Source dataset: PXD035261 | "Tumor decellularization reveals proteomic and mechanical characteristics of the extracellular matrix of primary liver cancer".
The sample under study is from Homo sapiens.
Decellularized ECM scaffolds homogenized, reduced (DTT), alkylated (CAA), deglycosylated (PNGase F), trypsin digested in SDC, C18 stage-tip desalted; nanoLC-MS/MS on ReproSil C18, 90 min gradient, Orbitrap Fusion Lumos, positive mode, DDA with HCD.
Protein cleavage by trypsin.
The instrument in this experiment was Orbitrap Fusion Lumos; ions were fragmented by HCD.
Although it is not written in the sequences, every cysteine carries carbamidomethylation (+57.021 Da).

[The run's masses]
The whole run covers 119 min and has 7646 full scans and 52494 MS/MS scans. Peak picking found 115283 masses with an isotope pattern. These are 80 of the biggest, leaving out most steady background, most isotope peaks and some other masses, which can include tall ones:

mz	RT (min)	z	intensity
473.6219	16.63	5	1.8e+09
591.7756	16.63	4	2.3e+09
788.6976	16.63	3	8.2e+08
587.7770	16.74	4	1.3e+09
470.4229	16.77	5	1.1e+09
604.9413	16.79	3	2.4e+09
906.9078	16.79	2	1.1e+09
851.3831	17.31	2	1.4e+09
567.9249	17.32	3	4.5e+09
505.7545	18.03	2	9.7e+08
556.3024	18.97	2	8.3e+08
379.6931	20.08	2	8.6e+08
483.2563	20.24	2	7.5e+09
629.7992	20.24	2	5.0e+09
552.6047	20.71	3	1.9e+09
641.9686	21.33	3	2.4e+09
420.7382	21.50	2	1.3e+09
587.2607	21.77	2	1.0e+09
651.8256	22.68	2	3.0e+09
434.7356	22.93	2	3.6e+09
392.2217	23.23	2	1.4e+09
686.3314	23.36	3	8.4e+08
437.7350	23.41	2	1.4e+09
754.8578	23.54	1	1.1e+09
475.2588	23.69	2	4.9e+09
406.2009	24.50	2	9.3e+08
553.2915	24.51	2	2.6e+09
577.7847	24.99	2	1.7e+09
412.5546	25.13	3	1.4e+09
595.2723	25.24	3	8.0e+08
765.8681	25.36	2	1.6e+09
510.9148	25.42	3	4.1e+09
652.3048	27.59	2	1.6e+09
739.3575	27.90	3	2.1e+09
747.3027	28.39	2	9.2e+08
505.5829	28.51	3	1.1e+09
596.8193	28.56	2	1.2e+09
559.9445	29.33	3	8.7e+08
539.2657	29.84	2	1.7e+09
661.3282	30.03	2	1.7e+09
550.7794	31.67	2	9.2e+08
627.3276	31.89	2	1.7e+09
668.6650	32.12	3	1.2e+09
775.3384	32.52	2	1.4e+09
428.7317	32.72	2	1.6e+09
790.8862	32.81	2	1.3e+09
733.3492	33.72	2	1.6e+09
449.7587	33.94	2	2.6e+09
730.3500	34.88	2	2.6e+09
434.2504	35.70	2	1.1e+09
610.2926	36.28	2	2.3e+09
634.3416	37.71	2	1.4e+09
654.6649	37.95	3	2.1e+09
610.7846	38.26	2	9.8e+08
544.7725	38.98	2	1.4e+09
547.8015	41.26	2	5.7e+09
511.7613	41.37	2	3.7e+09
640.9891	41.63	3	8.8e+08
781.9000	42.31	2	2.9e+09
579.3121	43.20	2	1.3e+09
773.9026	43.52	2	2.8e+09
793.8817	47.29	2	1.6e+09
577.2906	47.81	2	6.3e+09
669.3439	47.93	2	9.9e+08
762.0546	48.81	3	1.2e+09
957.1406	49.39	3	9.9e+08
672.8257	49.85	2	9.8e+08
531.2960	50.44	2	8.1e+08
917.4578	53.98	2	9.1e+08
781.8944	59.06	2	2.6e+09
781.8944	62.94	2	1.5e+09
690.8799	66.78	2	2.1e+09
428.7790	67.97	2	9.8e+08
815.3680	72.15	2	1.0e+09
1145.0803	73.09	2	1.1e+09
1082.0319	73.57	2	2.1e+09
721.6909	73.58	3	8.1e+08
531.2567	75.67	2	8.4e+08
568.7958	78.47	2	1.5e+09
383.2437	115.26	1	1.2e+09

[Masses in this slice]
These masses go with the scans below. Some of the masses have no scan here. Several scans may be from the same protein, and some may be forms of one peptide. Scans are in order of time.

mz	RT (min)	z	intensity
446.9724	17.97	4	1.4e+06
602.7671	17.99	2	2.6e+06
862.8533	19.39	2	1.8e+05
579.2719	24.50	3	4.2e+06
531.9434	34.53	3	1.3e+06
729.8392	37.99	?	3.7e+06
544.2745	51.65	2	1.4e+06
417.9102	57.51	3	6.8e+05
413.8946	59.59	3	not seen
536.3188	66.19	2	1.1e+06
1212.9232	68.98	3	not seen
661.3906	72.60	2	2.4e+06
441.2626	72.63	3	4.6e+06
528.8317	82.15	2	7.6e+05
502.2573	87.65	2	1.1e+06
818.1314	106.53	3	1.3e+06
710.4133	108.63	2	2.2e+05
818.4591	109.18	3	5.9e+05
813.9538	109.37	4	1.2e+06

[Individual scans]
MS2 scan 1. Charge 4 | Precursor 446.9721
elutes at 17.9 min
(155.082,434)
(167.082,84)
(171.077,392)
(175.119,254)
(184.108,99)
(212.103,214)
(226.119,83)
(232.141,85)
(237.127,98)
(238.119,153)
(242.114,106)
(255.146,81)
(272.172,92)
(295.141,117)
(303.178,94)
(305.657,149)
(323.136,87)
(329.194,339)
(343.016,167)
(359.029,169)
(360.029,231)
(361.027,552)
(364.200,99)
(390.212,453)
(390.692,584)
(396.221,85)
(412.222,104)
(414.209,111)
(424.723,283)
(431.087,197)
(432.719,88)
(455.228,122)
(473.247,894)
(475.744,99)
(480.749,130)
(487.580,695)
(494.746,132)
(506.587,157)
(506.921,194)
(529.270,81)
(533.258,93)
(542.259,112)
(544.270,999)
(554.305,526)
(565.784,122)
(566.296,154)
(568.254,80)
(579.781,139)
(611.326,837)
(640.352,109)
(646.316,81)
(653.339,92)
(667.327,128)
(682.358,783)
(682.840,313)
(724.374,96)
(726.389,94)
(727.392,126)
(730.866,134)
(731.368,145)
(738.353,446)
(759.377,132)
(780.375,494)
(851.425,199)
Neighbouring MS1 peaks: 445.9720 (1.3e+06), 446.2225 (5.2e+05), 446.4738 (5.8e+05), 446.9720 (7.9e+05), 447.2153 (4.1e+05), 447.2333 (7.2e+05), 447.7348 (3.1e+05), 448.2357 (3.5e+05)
What each peak is: b2 (155.082); y1 (175.119); y4++ (237.127); y2 (303.178); y5++ (305.657); y7++ (390.692); y17++++ (432.719); y13+++ (455.228); y4 (473.247); y9++ (475.744); y14+++ (487.580); y15+++ (506.587); y15+++ 13C (506.921); y10++ (533.258); y16+++ (544.270); internal-P(ox)GPP(ox)GK (566.296); b13-NH3++ (579.781); y6 (667.327); y14++ (730.866); y14++ 13C (731.368); y15++ (759.377); y7 (780.375)
Possible peptides:
1. GPP(ox)GPP(ox)GKDGLP(ox)GHP(ox)GQR: moderate

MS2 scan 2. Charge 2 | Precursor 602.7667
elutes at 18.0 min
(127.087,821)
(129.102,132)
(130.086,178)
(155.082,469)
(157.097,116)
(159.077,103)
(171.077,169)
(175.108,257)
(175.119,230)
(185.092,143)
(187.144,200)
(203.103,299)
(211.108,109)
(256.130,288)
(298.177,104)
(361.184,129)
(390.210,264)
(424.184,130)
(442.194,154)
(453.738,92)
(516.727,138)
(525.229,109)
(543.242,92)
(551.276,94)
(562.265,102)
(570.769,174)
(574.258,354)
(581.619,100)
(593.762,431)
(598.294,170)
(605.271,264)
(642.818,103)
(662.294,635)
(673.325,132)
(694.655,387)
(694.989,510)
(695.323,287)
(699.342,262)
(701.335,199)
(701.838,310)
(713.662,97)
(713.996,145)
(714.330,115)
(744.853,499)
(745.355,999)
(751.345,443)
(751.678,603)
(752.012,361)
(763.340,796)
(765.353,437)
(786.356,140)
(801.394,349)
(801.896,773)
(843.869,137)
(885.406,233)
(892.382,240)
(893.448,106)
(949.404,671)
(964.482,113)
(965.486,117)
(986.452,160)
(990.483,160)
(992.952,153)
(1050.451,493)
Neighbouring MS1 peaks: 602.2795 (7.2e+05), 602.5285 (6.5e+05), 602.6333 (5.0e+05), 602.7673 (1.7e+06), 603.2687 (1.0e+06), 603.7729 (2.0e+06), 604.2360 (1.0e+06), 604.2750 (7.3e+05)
What each peak is: a2 (127.087); b2 (155.082); y1 (175.119); b3 (256.130); y3 (361.184); b5-H2O (424.184); b5 (442.194); y10-H2O++ (516.727); b6-H2O (525.229); b6 (543.242); precursor-CH4SO++ (570.769); y11++ (574.258); precursor-H2O++ (593.762); y6-CH4SO (598.294); y5 (605.271); y6 (662.294); y7-CH4SO (699.342); y7 (763.340); y9-CH4SO (885.406); y8 (892.382); y9 (949.404); y10-CH4SO (986.452); y10 (1050.451)
Possible peptides:
1. GPTGETGPM(ox)GER: low
2. GPTGETGP(ox)MGER: low
The doubt is over which residue is modified.

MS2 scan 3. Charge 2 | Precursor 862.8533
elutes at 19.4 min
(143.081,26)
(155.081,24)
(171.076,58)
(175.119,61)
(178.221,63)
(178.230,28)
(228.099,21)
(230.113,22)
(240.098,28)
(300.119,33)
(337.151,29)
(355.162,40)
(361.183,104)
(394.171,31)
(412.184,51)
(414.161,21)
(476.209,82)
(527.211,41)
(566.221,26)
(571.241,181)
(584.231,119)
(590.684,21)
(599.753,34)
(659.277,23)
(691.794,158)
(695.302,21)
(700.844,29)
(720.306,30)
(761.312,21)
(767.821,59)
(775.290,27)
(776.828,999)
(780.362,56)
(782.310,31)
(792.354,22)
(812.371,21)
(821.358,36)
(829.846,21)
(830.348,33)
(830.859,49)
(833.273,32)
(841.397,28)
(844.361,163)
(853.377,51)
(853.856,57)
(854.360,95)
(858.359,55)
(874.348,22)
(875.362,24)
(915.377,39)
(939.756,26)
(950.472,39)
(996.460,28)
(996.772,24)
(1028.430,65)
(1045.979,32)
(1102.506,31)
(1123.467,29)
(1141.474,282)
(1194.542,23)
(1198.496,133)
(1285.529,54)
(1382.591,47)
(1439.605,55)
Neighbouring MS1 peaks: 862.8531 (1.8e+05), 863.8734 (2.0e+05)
What each peak is: internal-P(ox)G-CO (143.081); internal-GP (155.081); internal-P(ox)G (171.076); y1 (175.119); internal-P(ox)GPS (355.162); y3 (361.183); internal-P(ox)GPSG (412.184); y4 (476.209); b6 (527.211); b7-H2O (566.221); y11++ (571.241); b7 (584.231); y12++ (599.753); y14++ (691.794); y15++ (720.306); y7 (761.312); y16-H2O++ (767.821); y16++ (776.828); precursor-H2O++ (853.856); precursor-H2O++ 13C (854.360); y8 (858.359); y9 (915.377); y10 (1028.430); y11-H2O (1123.467); y11 (1141.474); y12 (1198.496); y13 (1285.529); y14 (1382.591); y15 (1439.605)
Possible peptides:
1. GDP(ox)GPSGP(ox)P(ox)GPP(ox)GDDGER: moderate

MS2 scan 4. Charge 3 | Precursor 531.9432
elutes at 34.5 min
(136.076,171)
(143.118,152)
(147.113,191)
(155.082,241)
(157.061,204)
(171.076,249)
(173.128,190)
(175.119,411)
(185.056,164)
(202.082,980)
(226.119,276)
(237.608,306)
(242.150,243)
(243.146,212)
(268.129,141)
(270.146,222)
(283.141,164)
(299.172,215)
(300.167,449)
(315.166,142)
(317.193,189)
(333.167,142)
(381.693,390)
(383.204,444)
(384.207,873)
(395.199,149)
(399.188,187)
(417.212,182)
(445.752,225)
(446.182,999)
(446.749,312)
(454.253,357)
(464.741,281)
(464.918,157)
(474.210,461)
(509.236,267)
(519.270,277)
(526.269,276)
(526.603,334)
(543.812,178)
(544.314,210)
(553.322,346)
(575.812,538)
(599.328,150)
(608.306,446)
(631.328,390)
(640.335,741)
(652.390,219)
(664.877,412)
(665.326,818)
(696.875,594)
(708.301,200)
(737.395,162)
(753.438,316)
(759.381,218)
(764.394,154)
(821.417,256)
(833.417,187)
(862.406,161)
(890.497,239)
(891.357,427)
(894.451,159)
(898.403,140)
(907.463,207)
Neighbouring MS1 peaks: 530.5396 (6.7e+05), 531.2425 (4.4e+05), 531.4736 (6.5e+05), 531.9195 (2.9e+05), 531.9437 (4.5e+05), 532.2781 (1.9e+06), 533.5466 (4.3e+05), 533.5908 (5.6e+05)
What each peak is: y1 (175.119); b2-NH3 (185.056); b2 (202.082); y3-NH3 (300.167); b3 (315.166); y3 (317.193); y8++ (445.752); y4 (454.253); y12+++ (464.918); y9++ (519.270); precursor-NH3+++ (526.269); precursor-NH3+++ 13C (526.603); y10-CH4SO++ (543.812); y10-CH4SO++ 13C (544.314); y5 (553.322); y10++ (575.812); y11-H2O++ (631.328); y11++ (640.335); y6 (652.390); y12-CH4SO++ (664.877); y12++ (696.875); y7 (753.438); y8 (890.497)
Possible peptides:
1. SNLELM(ox)HTVVHAAR: very high

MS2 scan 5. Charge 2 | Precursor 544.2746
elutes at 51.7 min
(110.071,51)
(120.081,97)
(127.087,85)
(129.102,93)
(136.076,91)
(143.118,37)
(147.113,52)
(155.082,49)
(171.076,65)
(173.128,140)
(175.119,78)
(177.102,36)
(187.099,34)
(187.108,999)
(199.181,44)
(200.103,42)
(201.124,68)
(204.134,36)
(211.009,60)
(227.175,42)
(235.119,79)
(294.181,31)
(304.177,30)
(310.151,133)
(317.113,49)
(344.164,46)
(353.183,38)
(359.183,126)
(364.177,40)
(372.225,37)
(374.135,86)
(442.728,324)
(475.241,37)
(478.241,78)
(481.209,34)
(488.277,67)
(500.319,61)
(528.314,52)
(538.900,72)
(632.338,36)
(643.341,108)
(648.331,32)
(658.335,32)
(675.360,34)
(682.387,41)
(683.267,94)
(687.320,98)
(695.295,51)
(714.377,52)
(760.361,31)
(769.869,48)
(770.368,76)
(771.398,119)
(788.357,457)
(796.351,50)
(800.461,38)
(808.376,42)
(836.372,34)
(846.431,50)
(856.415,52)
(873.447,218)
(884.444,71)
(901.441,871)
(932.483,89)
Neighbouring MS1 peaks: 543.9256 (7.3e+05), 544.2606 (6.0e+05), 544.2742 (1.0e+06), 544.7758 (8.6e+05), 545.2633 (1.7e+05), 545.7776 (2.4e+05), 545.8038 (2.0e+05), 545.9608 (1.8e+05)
What each peak is: imm(F) (120.081); y2 (187.108); b2 (304.177); y6 (687.320); a6 (760.361); b6 (788.357); a7 (873.447); b7 (901.441)
Possible peptides:
1. FRPEEELPA: high

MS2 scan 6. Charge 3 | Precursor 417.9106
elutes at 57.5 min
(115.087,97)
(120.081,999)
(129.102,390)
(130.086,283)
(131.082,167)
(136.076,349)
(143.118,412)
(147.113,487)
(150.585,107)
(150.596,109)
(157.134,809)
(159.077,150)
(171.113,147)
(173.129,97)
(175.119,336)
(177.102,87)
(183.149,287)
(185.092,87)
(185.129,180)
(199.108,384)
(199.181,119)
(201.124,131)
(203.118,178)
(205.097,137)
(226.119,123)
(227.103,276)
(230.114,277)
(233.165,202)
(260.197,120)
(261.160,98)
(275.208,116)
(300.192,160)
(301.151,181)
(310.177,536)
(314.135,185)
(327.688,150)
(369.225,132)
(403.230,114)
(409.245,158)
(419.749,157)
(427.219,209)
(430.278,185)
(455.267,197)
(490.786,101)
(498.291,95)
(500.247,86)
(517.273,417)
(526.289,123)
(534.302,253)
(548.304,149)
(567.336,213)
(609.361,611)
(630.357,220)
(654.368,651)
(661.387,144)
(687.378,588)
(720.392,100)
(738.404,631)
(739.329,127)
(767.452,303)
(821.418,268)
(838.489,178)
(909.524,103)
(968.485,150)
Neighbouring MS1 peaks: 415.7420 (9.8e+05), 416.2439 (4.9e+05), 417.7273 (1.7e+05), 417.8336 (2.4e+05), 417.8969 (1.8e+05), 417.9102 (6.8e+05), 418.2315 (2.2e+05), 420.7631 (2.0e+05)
What each peak is: a2 (157.134); y1 (175.119); b2 (185.129); internal-SAA (230.114); internal-SAAA (301.151); y6++ (327.688); y8++ (419.749); y4 (430.278); y9++ (455.267); y10++ (490.786); y11++ (534.302); y5 (567.336); y6 (654.368); y7 (767.452); y8 (838.489); y9 (909.524)
Possible peptides:
1. ALSAAAISHAIAR: very high

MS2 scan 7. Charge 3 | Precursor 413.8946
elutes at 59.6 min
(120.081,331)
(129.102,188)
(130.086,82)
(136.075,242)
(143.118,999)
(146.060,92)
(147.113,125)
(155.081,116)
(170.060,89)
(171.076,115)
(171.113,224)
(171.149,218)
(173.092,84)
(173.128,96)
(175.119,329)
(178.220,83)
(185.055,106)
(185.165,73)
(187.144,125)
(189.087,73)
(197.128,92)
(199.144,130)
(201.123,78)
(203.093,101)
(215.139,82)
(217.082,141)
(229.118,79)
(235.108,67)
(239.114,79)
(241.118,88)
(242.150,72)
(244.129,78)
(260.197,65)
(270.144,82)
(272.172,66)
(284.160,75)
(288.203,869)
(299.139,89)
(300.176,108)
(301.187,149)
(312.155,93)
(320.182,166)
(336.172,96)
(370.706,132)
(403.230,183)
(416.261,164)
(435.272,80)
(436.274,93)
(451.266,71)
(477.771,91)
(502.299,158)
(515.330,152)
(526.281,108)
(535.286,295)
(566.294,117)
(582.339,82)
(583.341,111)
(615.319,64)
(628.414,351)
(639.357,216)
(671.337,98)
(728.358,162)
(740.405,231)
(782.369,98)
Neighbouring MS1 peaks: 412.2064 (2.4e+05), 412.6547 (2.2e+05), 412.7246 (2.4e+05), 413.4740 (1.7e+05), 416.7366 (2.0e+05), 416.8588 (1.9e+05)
What each peak is: a2 (143.118); b2 (171.113); y1 (175.119); internal-TL-CO (187.144); internal-DT-CO (189.087); internal-TL-H2O (197.128); internal-LD-CO (201.123); internal-TL (215.139); internal-DT (217.082); internal-LD (229.118); internal-TH (239.114); y2 (288.203); y5++ (320.182); y6++ (370.706); y3 (403.230); internal-LTHV (451.266); y8++ (477.771); y4 (502.299); y9-H2O++ (526.281); y9++ (535.286); y5 (639.357); y6 (740.405)
Possible peptides:
1. GLDTLTHVDLR: very high

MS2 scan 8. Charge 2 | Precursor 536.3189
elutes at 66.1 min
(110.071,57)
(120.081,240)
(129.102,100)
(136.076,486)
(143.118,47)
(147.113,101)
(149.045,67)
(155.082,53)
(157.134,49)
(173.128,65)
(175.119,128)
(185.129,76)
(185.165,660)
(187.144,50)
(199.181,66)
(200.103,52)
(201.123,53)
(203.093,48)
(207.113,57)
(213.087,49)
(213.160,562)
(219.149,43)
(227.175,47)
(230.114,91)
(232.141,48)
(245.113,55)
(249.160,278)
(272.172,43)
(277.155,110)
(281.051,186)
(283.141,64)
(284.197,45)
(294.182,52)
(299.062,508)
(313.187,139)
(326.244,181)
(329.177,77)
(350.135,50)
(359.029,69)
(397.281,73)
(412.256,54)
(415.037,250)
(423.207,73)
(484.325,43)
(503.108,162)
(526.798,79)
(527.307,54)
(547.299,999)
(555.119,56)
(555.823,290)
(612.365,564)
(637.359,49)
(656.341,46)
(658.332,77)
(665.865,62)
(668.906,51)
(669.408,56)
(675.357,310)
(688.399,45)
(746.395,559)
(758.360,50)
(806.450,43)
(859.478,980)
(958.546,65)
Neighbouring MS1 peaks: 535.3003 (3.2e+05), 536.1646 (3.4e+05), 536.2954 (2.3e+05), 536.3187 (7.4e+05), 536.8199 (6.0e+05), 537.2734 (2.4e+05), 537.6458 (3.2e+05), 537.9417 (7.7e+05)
What each peak is: imm(F) (120.081); internal-LA-CO (157.134); y1 (175.119); internal-LA (185.129); a2 (185.165); internal-AQ (200.103); b2 (213.160); y2 (232.141); internal-VLA (284.197); internal-LAQ (313.187); b3 (326.244); b4 (397.281); internal-VLAQ (412.256); y5 (547.299); y6-NH3 (658.332); y6 (675.357); y7 (746.395); y8 (859.478); y9 (958.546)
Possible peptides:
1. IVLAQPFAGR: very high

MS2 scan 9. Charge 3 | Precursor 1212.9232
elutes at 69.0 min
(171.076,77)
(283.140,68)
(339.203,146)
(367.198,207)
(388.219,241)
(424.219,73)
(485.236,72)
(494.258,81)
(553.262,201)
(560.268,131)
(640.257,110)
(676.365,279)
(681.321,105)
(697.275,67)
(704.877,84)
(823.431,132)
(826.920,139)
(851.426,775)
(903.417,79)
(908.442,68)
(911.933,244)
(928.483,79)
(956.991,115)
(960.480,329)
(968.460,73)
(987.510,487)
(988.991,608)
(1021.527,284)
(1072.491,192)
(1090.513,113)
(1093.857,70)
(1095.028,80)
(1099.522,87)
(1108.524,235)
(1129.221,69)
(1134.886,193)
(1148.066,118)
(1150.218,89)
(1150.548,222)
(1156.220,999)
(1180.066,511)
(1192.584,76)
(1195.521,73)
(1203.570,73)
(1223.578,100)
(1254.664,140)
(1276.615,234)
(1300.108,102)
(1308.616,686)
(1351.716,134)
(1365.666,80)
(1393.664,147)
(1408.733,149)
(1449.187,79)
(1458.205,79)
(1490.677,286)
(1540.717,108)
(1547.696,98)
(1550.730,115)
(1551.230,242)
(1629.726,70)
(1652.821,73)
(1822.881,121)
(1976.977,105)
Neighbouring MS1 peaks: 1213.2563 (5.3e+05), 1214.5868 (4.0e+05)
What each peak is: -
Possible peptides: unassigned

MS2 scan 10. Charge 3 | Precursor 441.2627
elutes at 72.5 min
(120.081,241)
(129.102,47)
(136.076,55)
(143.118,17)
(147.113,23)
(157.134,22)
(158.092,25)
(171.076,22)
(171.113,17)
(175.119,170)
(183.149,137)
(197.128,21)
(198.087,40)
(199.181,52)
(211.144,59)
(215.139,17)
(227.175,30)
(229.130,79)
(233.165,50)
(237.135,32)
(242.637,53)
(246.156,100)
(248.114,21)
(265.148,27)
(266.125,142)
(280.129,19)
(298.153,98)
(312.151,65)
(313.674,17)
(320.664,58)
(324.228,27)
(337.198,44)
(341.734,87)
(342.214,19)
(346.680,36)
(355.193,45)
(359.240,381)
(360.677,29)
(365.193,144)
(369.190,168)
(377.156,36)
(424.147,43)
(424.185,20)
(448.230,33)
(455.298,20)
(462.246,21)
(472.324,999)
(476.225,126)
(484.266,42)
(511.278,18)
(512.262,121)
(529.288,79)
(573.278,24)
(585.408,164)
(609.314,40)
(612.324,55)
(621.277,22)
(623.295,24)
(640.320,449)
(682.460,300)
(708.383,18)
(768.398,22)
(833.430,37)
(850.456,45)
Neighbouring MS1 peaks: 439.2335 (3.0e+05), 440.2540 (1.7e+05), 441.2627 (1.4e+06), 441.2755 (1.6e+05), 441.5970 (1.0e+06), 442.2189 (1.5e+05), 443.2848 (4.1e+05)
What each peak is: imm(F) (120.081); y1-NH3 (158.092); y1 (175.119); internal-PL-CO (183.149); internal-LL-CO (199.181); internal-PL (211.144); internal-LL (227.175); y2-NH3 (229.130); internal-HV (237.135); y2 (246.156); b3-H2O (248.114); b3 (266.125); b6-NH3++ (312.151); b6++ (320.664); internal-PLL (324.228); a4 (337.198); y6++ (341.734); y3-NH3 (342.214); y3 (359.240); b7-NH3++ (360.677); b4 (365.193); b7++ (369.190); y4-NH3 (455.298); y4 (472.324); a5 (484.266); b5 (512.262); y5 (585.408); a6 (612.324); b6-NH3 (623.295); b6 (640.320); y6 (682.460); b8-NH3 (833.430); b8 (850.456)
Possible peptides:
1. GAHVFQPLLIAR: very high

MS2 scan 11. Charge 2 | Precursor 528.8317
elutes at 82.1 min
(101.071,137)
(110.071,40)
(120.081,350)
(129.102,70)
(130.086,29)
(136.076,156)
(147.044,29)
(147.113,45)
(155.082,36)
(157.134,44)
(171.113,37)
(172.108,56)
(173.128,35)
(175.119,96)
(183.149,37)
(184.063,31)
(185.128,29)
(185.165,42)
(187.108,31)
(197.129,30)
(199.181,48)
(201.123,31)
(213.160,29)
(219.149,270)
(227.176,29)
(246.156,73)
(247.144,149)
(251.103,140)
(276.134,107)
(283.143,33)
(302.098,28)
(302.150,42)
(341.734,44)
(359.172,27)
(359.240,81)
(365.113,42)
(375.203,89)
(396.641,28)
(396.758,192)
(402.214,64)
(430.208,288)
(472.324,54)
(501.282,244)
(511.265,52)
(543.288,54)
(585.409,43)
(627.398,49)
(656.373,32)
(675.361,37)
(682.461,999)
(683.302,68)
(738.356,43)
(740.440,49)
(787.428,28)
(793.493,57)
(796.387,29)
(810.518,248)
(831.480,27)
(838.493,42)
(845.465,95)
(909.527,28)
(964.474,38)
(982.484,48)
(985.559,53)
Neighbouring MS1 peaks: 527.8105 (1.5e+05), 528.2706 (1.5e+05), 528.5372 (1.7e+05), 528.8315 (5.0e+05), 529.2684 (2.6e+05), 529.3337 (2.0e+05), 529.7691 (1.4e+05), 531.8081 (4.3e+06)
Relative to scan 10, this peptide measures about 265.12 Da lighter. Shared peaks include that scan's y1, y2, y3, y4, y5, y6 and y6++. Moved by the same mass: scan 10's b5 to 247.144 (b2 here), b6 to 375.203 (b3 here).
What each peak is: imm(Q) (101.071); imm(F) (120.081); internal-IA-CO (157.134); y1 (175.119); internal-IA (185.128); internal-LL-CO (199.181); a2 (219.149); internal-LL (227.176); y2 (246.156); b2 (247.144); internal-FQ (276.134); y6++ (341.734); y3 (359.240); b3 (375.203); y4 (472.324); y5 (585.409); y6 (682.461); b7-H2O (793.493); y7 (810.518)
Possible peptides:
1. VFQPLLIAR: very high

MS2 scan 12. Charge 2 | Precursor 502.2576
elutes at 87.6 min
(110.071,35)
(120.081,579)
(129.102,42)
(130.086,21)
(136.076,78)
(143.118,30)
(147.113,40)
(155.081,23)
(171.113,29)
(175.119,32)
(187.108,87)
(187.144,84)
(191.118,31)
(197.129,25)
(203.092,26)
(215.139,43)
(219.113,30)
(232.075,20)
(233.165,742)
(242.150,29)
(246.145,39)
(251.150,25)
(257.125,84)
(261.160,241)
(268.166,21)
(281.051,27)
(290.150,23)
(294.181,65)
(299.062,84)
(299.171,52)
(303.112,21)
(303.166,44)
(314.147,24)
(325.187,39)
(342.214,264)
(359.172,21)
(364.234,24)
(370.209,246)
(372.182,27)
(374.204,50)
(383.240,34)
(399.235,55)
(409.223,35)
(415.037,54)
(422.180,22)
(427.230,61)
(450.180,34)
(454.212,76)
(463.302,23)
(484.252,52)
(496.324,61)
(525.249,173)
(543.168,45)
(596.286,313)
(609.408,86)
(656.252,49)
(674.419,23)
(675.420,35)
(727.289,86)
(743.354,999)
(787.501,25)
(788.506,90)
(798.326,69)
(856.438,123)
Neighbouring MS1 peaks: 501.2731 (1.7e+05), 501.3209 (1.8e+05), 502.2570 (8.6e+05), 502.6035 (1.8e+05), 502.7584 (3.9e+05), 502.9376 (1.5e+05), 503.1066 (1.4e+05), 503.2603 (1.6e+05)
What each peak is: imm(F) (120.081); y1-H2O (129.102); y1-NH3 (130.086); y1 (147.113); internal-FA-CO (191.118); internal-FA (219.113); internal-AC (232.075); a2 (233.165); b2 (261.160); internal-FAA (290.150); y2 (294.181); internal-AAC (303.112); y6++ (372.182); internal-FAAC (450.180); y3 (454.212); y4 (525.249); y5 (596.286); y6 (743.354); y7 (856.438)
Possible peptides:
1. FLFAACFK: very high

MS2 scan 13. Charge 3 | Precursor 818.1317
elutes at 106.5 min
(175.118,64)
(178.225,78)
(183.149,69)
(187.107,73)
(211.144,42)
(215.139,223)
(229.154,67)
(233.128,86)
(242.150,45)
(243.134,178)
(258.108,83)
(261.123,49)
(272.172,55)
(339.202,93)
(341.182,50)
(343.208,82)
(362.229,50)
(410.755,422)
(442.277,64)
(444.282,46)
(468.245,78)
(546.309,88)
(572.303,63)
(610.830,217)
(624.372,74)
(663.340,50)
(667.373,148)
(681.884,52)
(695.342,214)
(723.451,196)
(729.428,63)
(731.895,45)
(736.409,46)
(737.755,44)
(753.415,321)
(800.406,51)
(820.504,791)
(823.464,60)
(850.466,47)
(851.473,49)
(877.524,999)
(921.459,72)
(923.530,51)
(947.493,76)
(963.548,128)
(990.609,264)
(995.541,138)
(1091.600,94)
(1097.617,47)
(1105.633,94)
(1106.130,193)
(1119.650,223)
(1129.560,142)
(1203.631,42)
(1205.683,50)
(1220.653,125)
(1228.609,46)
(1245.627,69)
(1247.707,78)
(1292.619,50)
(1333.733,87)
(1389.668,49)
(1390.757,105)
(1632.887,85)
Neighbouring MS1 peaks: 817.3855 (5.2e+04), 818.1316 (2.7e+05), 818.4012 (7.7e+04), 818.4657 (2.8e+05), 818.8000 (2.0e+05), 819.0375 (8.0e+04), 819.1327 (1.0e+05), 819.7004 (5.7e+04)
What each peak is: y1 (175.118); internal-PL-CO (183.149); internal-PL (211.144); a2 (215.139); internal-LQ (242.150); b2 (243.134); internal-QE (258.108); y2 (272.172); internal-PLQ (339.202); internal-PDK (341.182); y3 (343.208); y7++ (362.229); y8++ (410.755); y4 (442.277); internal-EPLQ (468.245); internal-PDKGLL (624.372); b12++ (667.373); y7 (723.451); y14++ (729.428); b13++ (731.895); b7 (753.415); y8 (820.504); y9 (877.524); y10 (990.609); b9 (995.541); y21++ (1105.633); y21++ 13C (1106.130); y11 (1119.650); b11 (1205.683); y12 (1247.707); b12 (1333.733); b15 (1632.887)
Possible peptides:
1. LEPDKGLLEPLQELGPPALVAPR: very high

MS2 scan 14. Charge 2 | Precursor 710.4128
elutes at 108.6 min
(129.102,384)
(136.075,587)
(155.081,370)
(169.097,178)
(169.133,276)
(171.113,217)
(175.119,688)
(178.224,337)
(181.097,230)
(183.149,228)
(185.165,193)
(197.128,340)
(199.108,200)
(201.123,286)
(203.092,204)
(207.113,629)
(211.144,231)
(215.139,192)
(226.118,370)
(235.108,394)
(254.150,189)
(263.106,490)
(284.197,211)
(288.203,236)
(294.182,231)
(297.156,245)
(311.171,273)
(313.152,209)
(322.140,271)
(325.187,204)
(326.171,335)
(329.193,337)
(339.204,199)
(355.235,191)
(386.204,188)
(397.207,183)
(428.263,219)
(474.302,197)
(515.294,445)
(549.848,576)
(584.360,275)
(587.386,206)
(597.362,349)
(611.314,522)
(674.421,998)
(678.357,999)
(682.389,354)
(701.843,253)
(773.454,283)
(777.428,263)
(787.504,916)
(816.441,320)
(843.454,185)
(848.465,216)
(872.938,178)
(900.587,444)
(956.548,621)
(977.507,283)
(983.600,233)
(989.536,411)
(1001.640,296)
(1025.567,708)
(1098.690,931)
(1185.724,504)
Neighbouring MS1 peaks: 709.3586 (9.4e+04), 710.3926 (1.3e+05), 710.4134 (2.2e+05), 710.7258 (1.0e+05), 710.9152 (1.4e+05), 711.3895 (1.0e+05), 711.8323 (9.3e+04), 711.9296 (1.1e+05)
What each peak is: y1 (175.119); a2 (207.113); b2 (235.108); b3 (322.140); y4 (474.302); y10++ (549.848); y11-H2O++ (584.360); y5 (587.386); y6 (674.421); y7 (787.504); y8 (900.587); y9 (1001.640); y10 (1098.690); y11 (1185.724)
Possible peptides:
1. SFSPTLLSLSLVR: very high

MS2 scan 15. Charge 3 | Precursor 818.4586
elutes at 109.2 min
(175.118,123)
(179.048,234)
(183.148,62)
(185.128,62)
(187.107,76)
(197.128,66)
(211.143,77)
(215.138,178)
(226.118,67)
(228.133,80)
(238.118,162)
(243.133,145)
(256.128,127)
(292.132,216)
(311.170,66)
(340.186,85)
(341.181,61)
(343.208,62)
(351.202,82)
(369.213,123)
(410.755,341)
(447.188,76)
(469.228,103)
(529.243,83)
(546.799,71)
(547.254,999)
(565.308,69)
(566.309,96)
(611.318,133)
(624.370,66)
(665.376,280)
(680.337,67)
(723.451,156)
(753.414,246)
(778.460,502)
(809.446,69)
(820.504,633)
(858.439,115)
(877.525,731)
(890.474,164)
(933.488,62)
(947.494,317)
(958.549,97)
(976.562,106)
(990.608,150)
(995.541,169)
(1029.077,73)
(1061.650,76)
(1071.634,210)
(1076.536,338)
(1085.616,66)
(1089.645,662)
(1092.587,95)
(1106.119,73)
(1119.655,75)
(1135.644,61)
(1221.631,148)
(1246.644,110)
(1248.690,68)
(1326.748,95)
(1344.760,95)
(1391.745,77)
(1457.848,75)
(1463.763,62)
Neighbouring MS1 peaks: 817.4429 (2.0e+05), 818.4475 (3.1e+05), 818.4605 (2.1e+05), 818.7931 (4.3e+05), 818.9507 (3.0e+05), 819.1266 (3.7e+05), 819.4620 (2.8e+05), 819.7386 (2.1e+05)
Compared with scan 13, this peptide measures about 0.98 Da heavier. The peaks in common include that scan's y1, y3, y7, y8, y8++, y9, y10 and y11. Shifted by that mass, divided by the ion's charge: scan 13's y12 to 1248.690, y21++ to 1106.119.
What each peak is: y1 (175.118); a2 (215.138); b2 (243.133); b3 (340.186); internal-PDK (341.181); y3 (343.208); y8++ (410.755); internal-EPLQ(deam) (469.228); b10++ (546.799); internal-PDKGLL (624.370); y7 (723.451); b7 (753.414); y8 (820.504); y9 (877.525); y10 (990.608); b9 (995.541); b10 (1092.587); y21++ (1106.119); y11 (1119.655); y12 (1248.690); y13-NH3 (1344.760); b13 (1463.763)
Possible peptides:
1. LEPDKGLLEPLQ(deam)ELGPPALVAPR: very high

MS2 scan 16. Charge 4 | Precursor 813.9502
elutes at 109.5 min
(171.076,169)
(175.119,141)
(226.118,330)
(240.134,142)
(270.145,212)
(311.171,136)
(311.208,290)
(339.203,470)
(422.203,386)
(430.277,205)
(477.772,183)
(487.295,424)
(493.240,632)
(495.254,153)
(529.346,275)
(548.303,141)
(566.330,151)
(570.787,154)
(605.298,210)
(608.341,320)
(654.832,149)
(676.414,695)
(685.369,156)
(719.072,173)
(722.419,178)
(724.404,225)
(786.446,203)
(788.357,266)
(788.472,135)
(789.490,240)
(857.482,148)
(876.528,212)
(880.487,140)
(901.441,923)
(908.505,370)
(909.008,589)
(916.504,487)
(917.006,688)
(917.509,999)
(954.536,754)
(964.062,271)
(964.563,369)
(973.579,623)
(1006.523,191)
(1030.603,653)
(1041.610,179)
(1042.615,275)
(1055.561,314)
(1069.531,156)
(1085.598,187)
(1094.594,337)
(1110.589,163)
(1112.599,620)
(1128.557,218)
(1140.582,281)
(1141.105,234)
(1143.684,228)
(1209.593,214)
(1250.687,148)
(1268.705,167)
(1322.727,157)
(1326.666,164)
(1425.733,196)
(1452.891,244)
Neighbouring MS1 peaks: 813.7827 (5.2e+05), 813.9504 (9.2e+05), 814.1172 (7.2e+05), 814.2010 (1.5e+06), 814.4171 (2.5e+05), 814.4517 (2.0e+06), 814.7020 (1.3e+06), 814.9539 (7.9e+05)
What each peak is: y1 (175.119); internal-PAA (240.134); y4 (430.277); y9++ (487.295); y5 (529.346); b10++ (570.787); b11-H2O++ (605.298); b12-H2O++ (654.832); y6 (676.414); b6 (788.357); y7 (789.490); y8 (876.528); b7 (901.441); y26+++ (908.505); y18++ (964.062); y18++ 13C (964.563); y9 (973.579); y10 (1030.603); b19++ (1055.561); b9 (1069.531); y11 (1143.684); b11-H2O (1209.593); b12 (1326.666); b13 (1425.733); y14 (1452.891)
Possible peptides:
1. FRPEEELPAASVVSCKPLVLGPSLFVLAAR: very high

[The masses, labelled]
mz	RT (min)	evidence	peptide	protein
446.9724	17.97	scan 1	GPP(ox)GPP(ox)GKDGLP(ox)GHP(ox)GQR (uncertain)	COL5A1 (or a close relative), if the peptide is right
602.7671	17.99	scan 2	GPTGETGPM(ox)GER (site uncertain)	COL5A1
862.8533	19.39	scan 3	GDP(ox)GPSGP(ox)P(ox)GPP(ox)GDDGER (uncertain)	COL5A1, if the peptide is right
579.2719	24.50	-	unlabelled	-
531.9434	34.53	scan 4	SNLELM(ox)HTVVHAAR	WNT11
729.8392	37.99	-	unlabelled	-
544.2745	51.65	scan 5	FRPEEELPA	LGI4
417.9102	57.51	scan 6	ALSAAAISHAIAR	WNT11
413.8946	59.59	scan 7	GLDTLTHVDLR	LGI4
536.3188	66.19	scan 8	IVLAQPFAGR	LGI4
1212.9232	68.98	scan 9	unlabelled	-
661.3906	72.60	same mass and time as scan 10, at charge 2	GAHVFQPLLIAR	LGI4
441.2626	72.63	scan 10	GAHVFQPLLIAR	LGI4
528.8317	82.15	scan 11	VFQPLLIAR	LGI4
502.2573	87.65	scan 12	FLFAACFK	LGI4
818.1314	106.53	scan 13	LEPDKGLLEPLQELGPPALVAPR	LGI4
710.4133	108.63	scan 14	SFSPTLLSLSLVR	LGI4
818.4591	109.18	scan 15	LEPDKGLLEPLQ(deam)ELGPPALVAPR	LGI4
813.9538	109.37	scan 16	FRPEEELPAASVVSCKPLVLGPSLFVLAAR	LGI4

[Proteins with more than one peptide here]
- Scans 4 and 6: 2 peptides of Protein Wnt-11 (WNT11, O96014). These scans cover residues 61-74 and 116-128 of its 354 residues.
- Scans 5, 7, 8, 10, 11, 12, 13, 14, 15 and 16: 9 peptides of Leucine-rich repeat LGI family member 4 (LGI4, Q8N135). These scans cover residues 49-61, 146-156, 235-244, 257-286, 452-463, 481-503 and 515-522 of its 537 residues.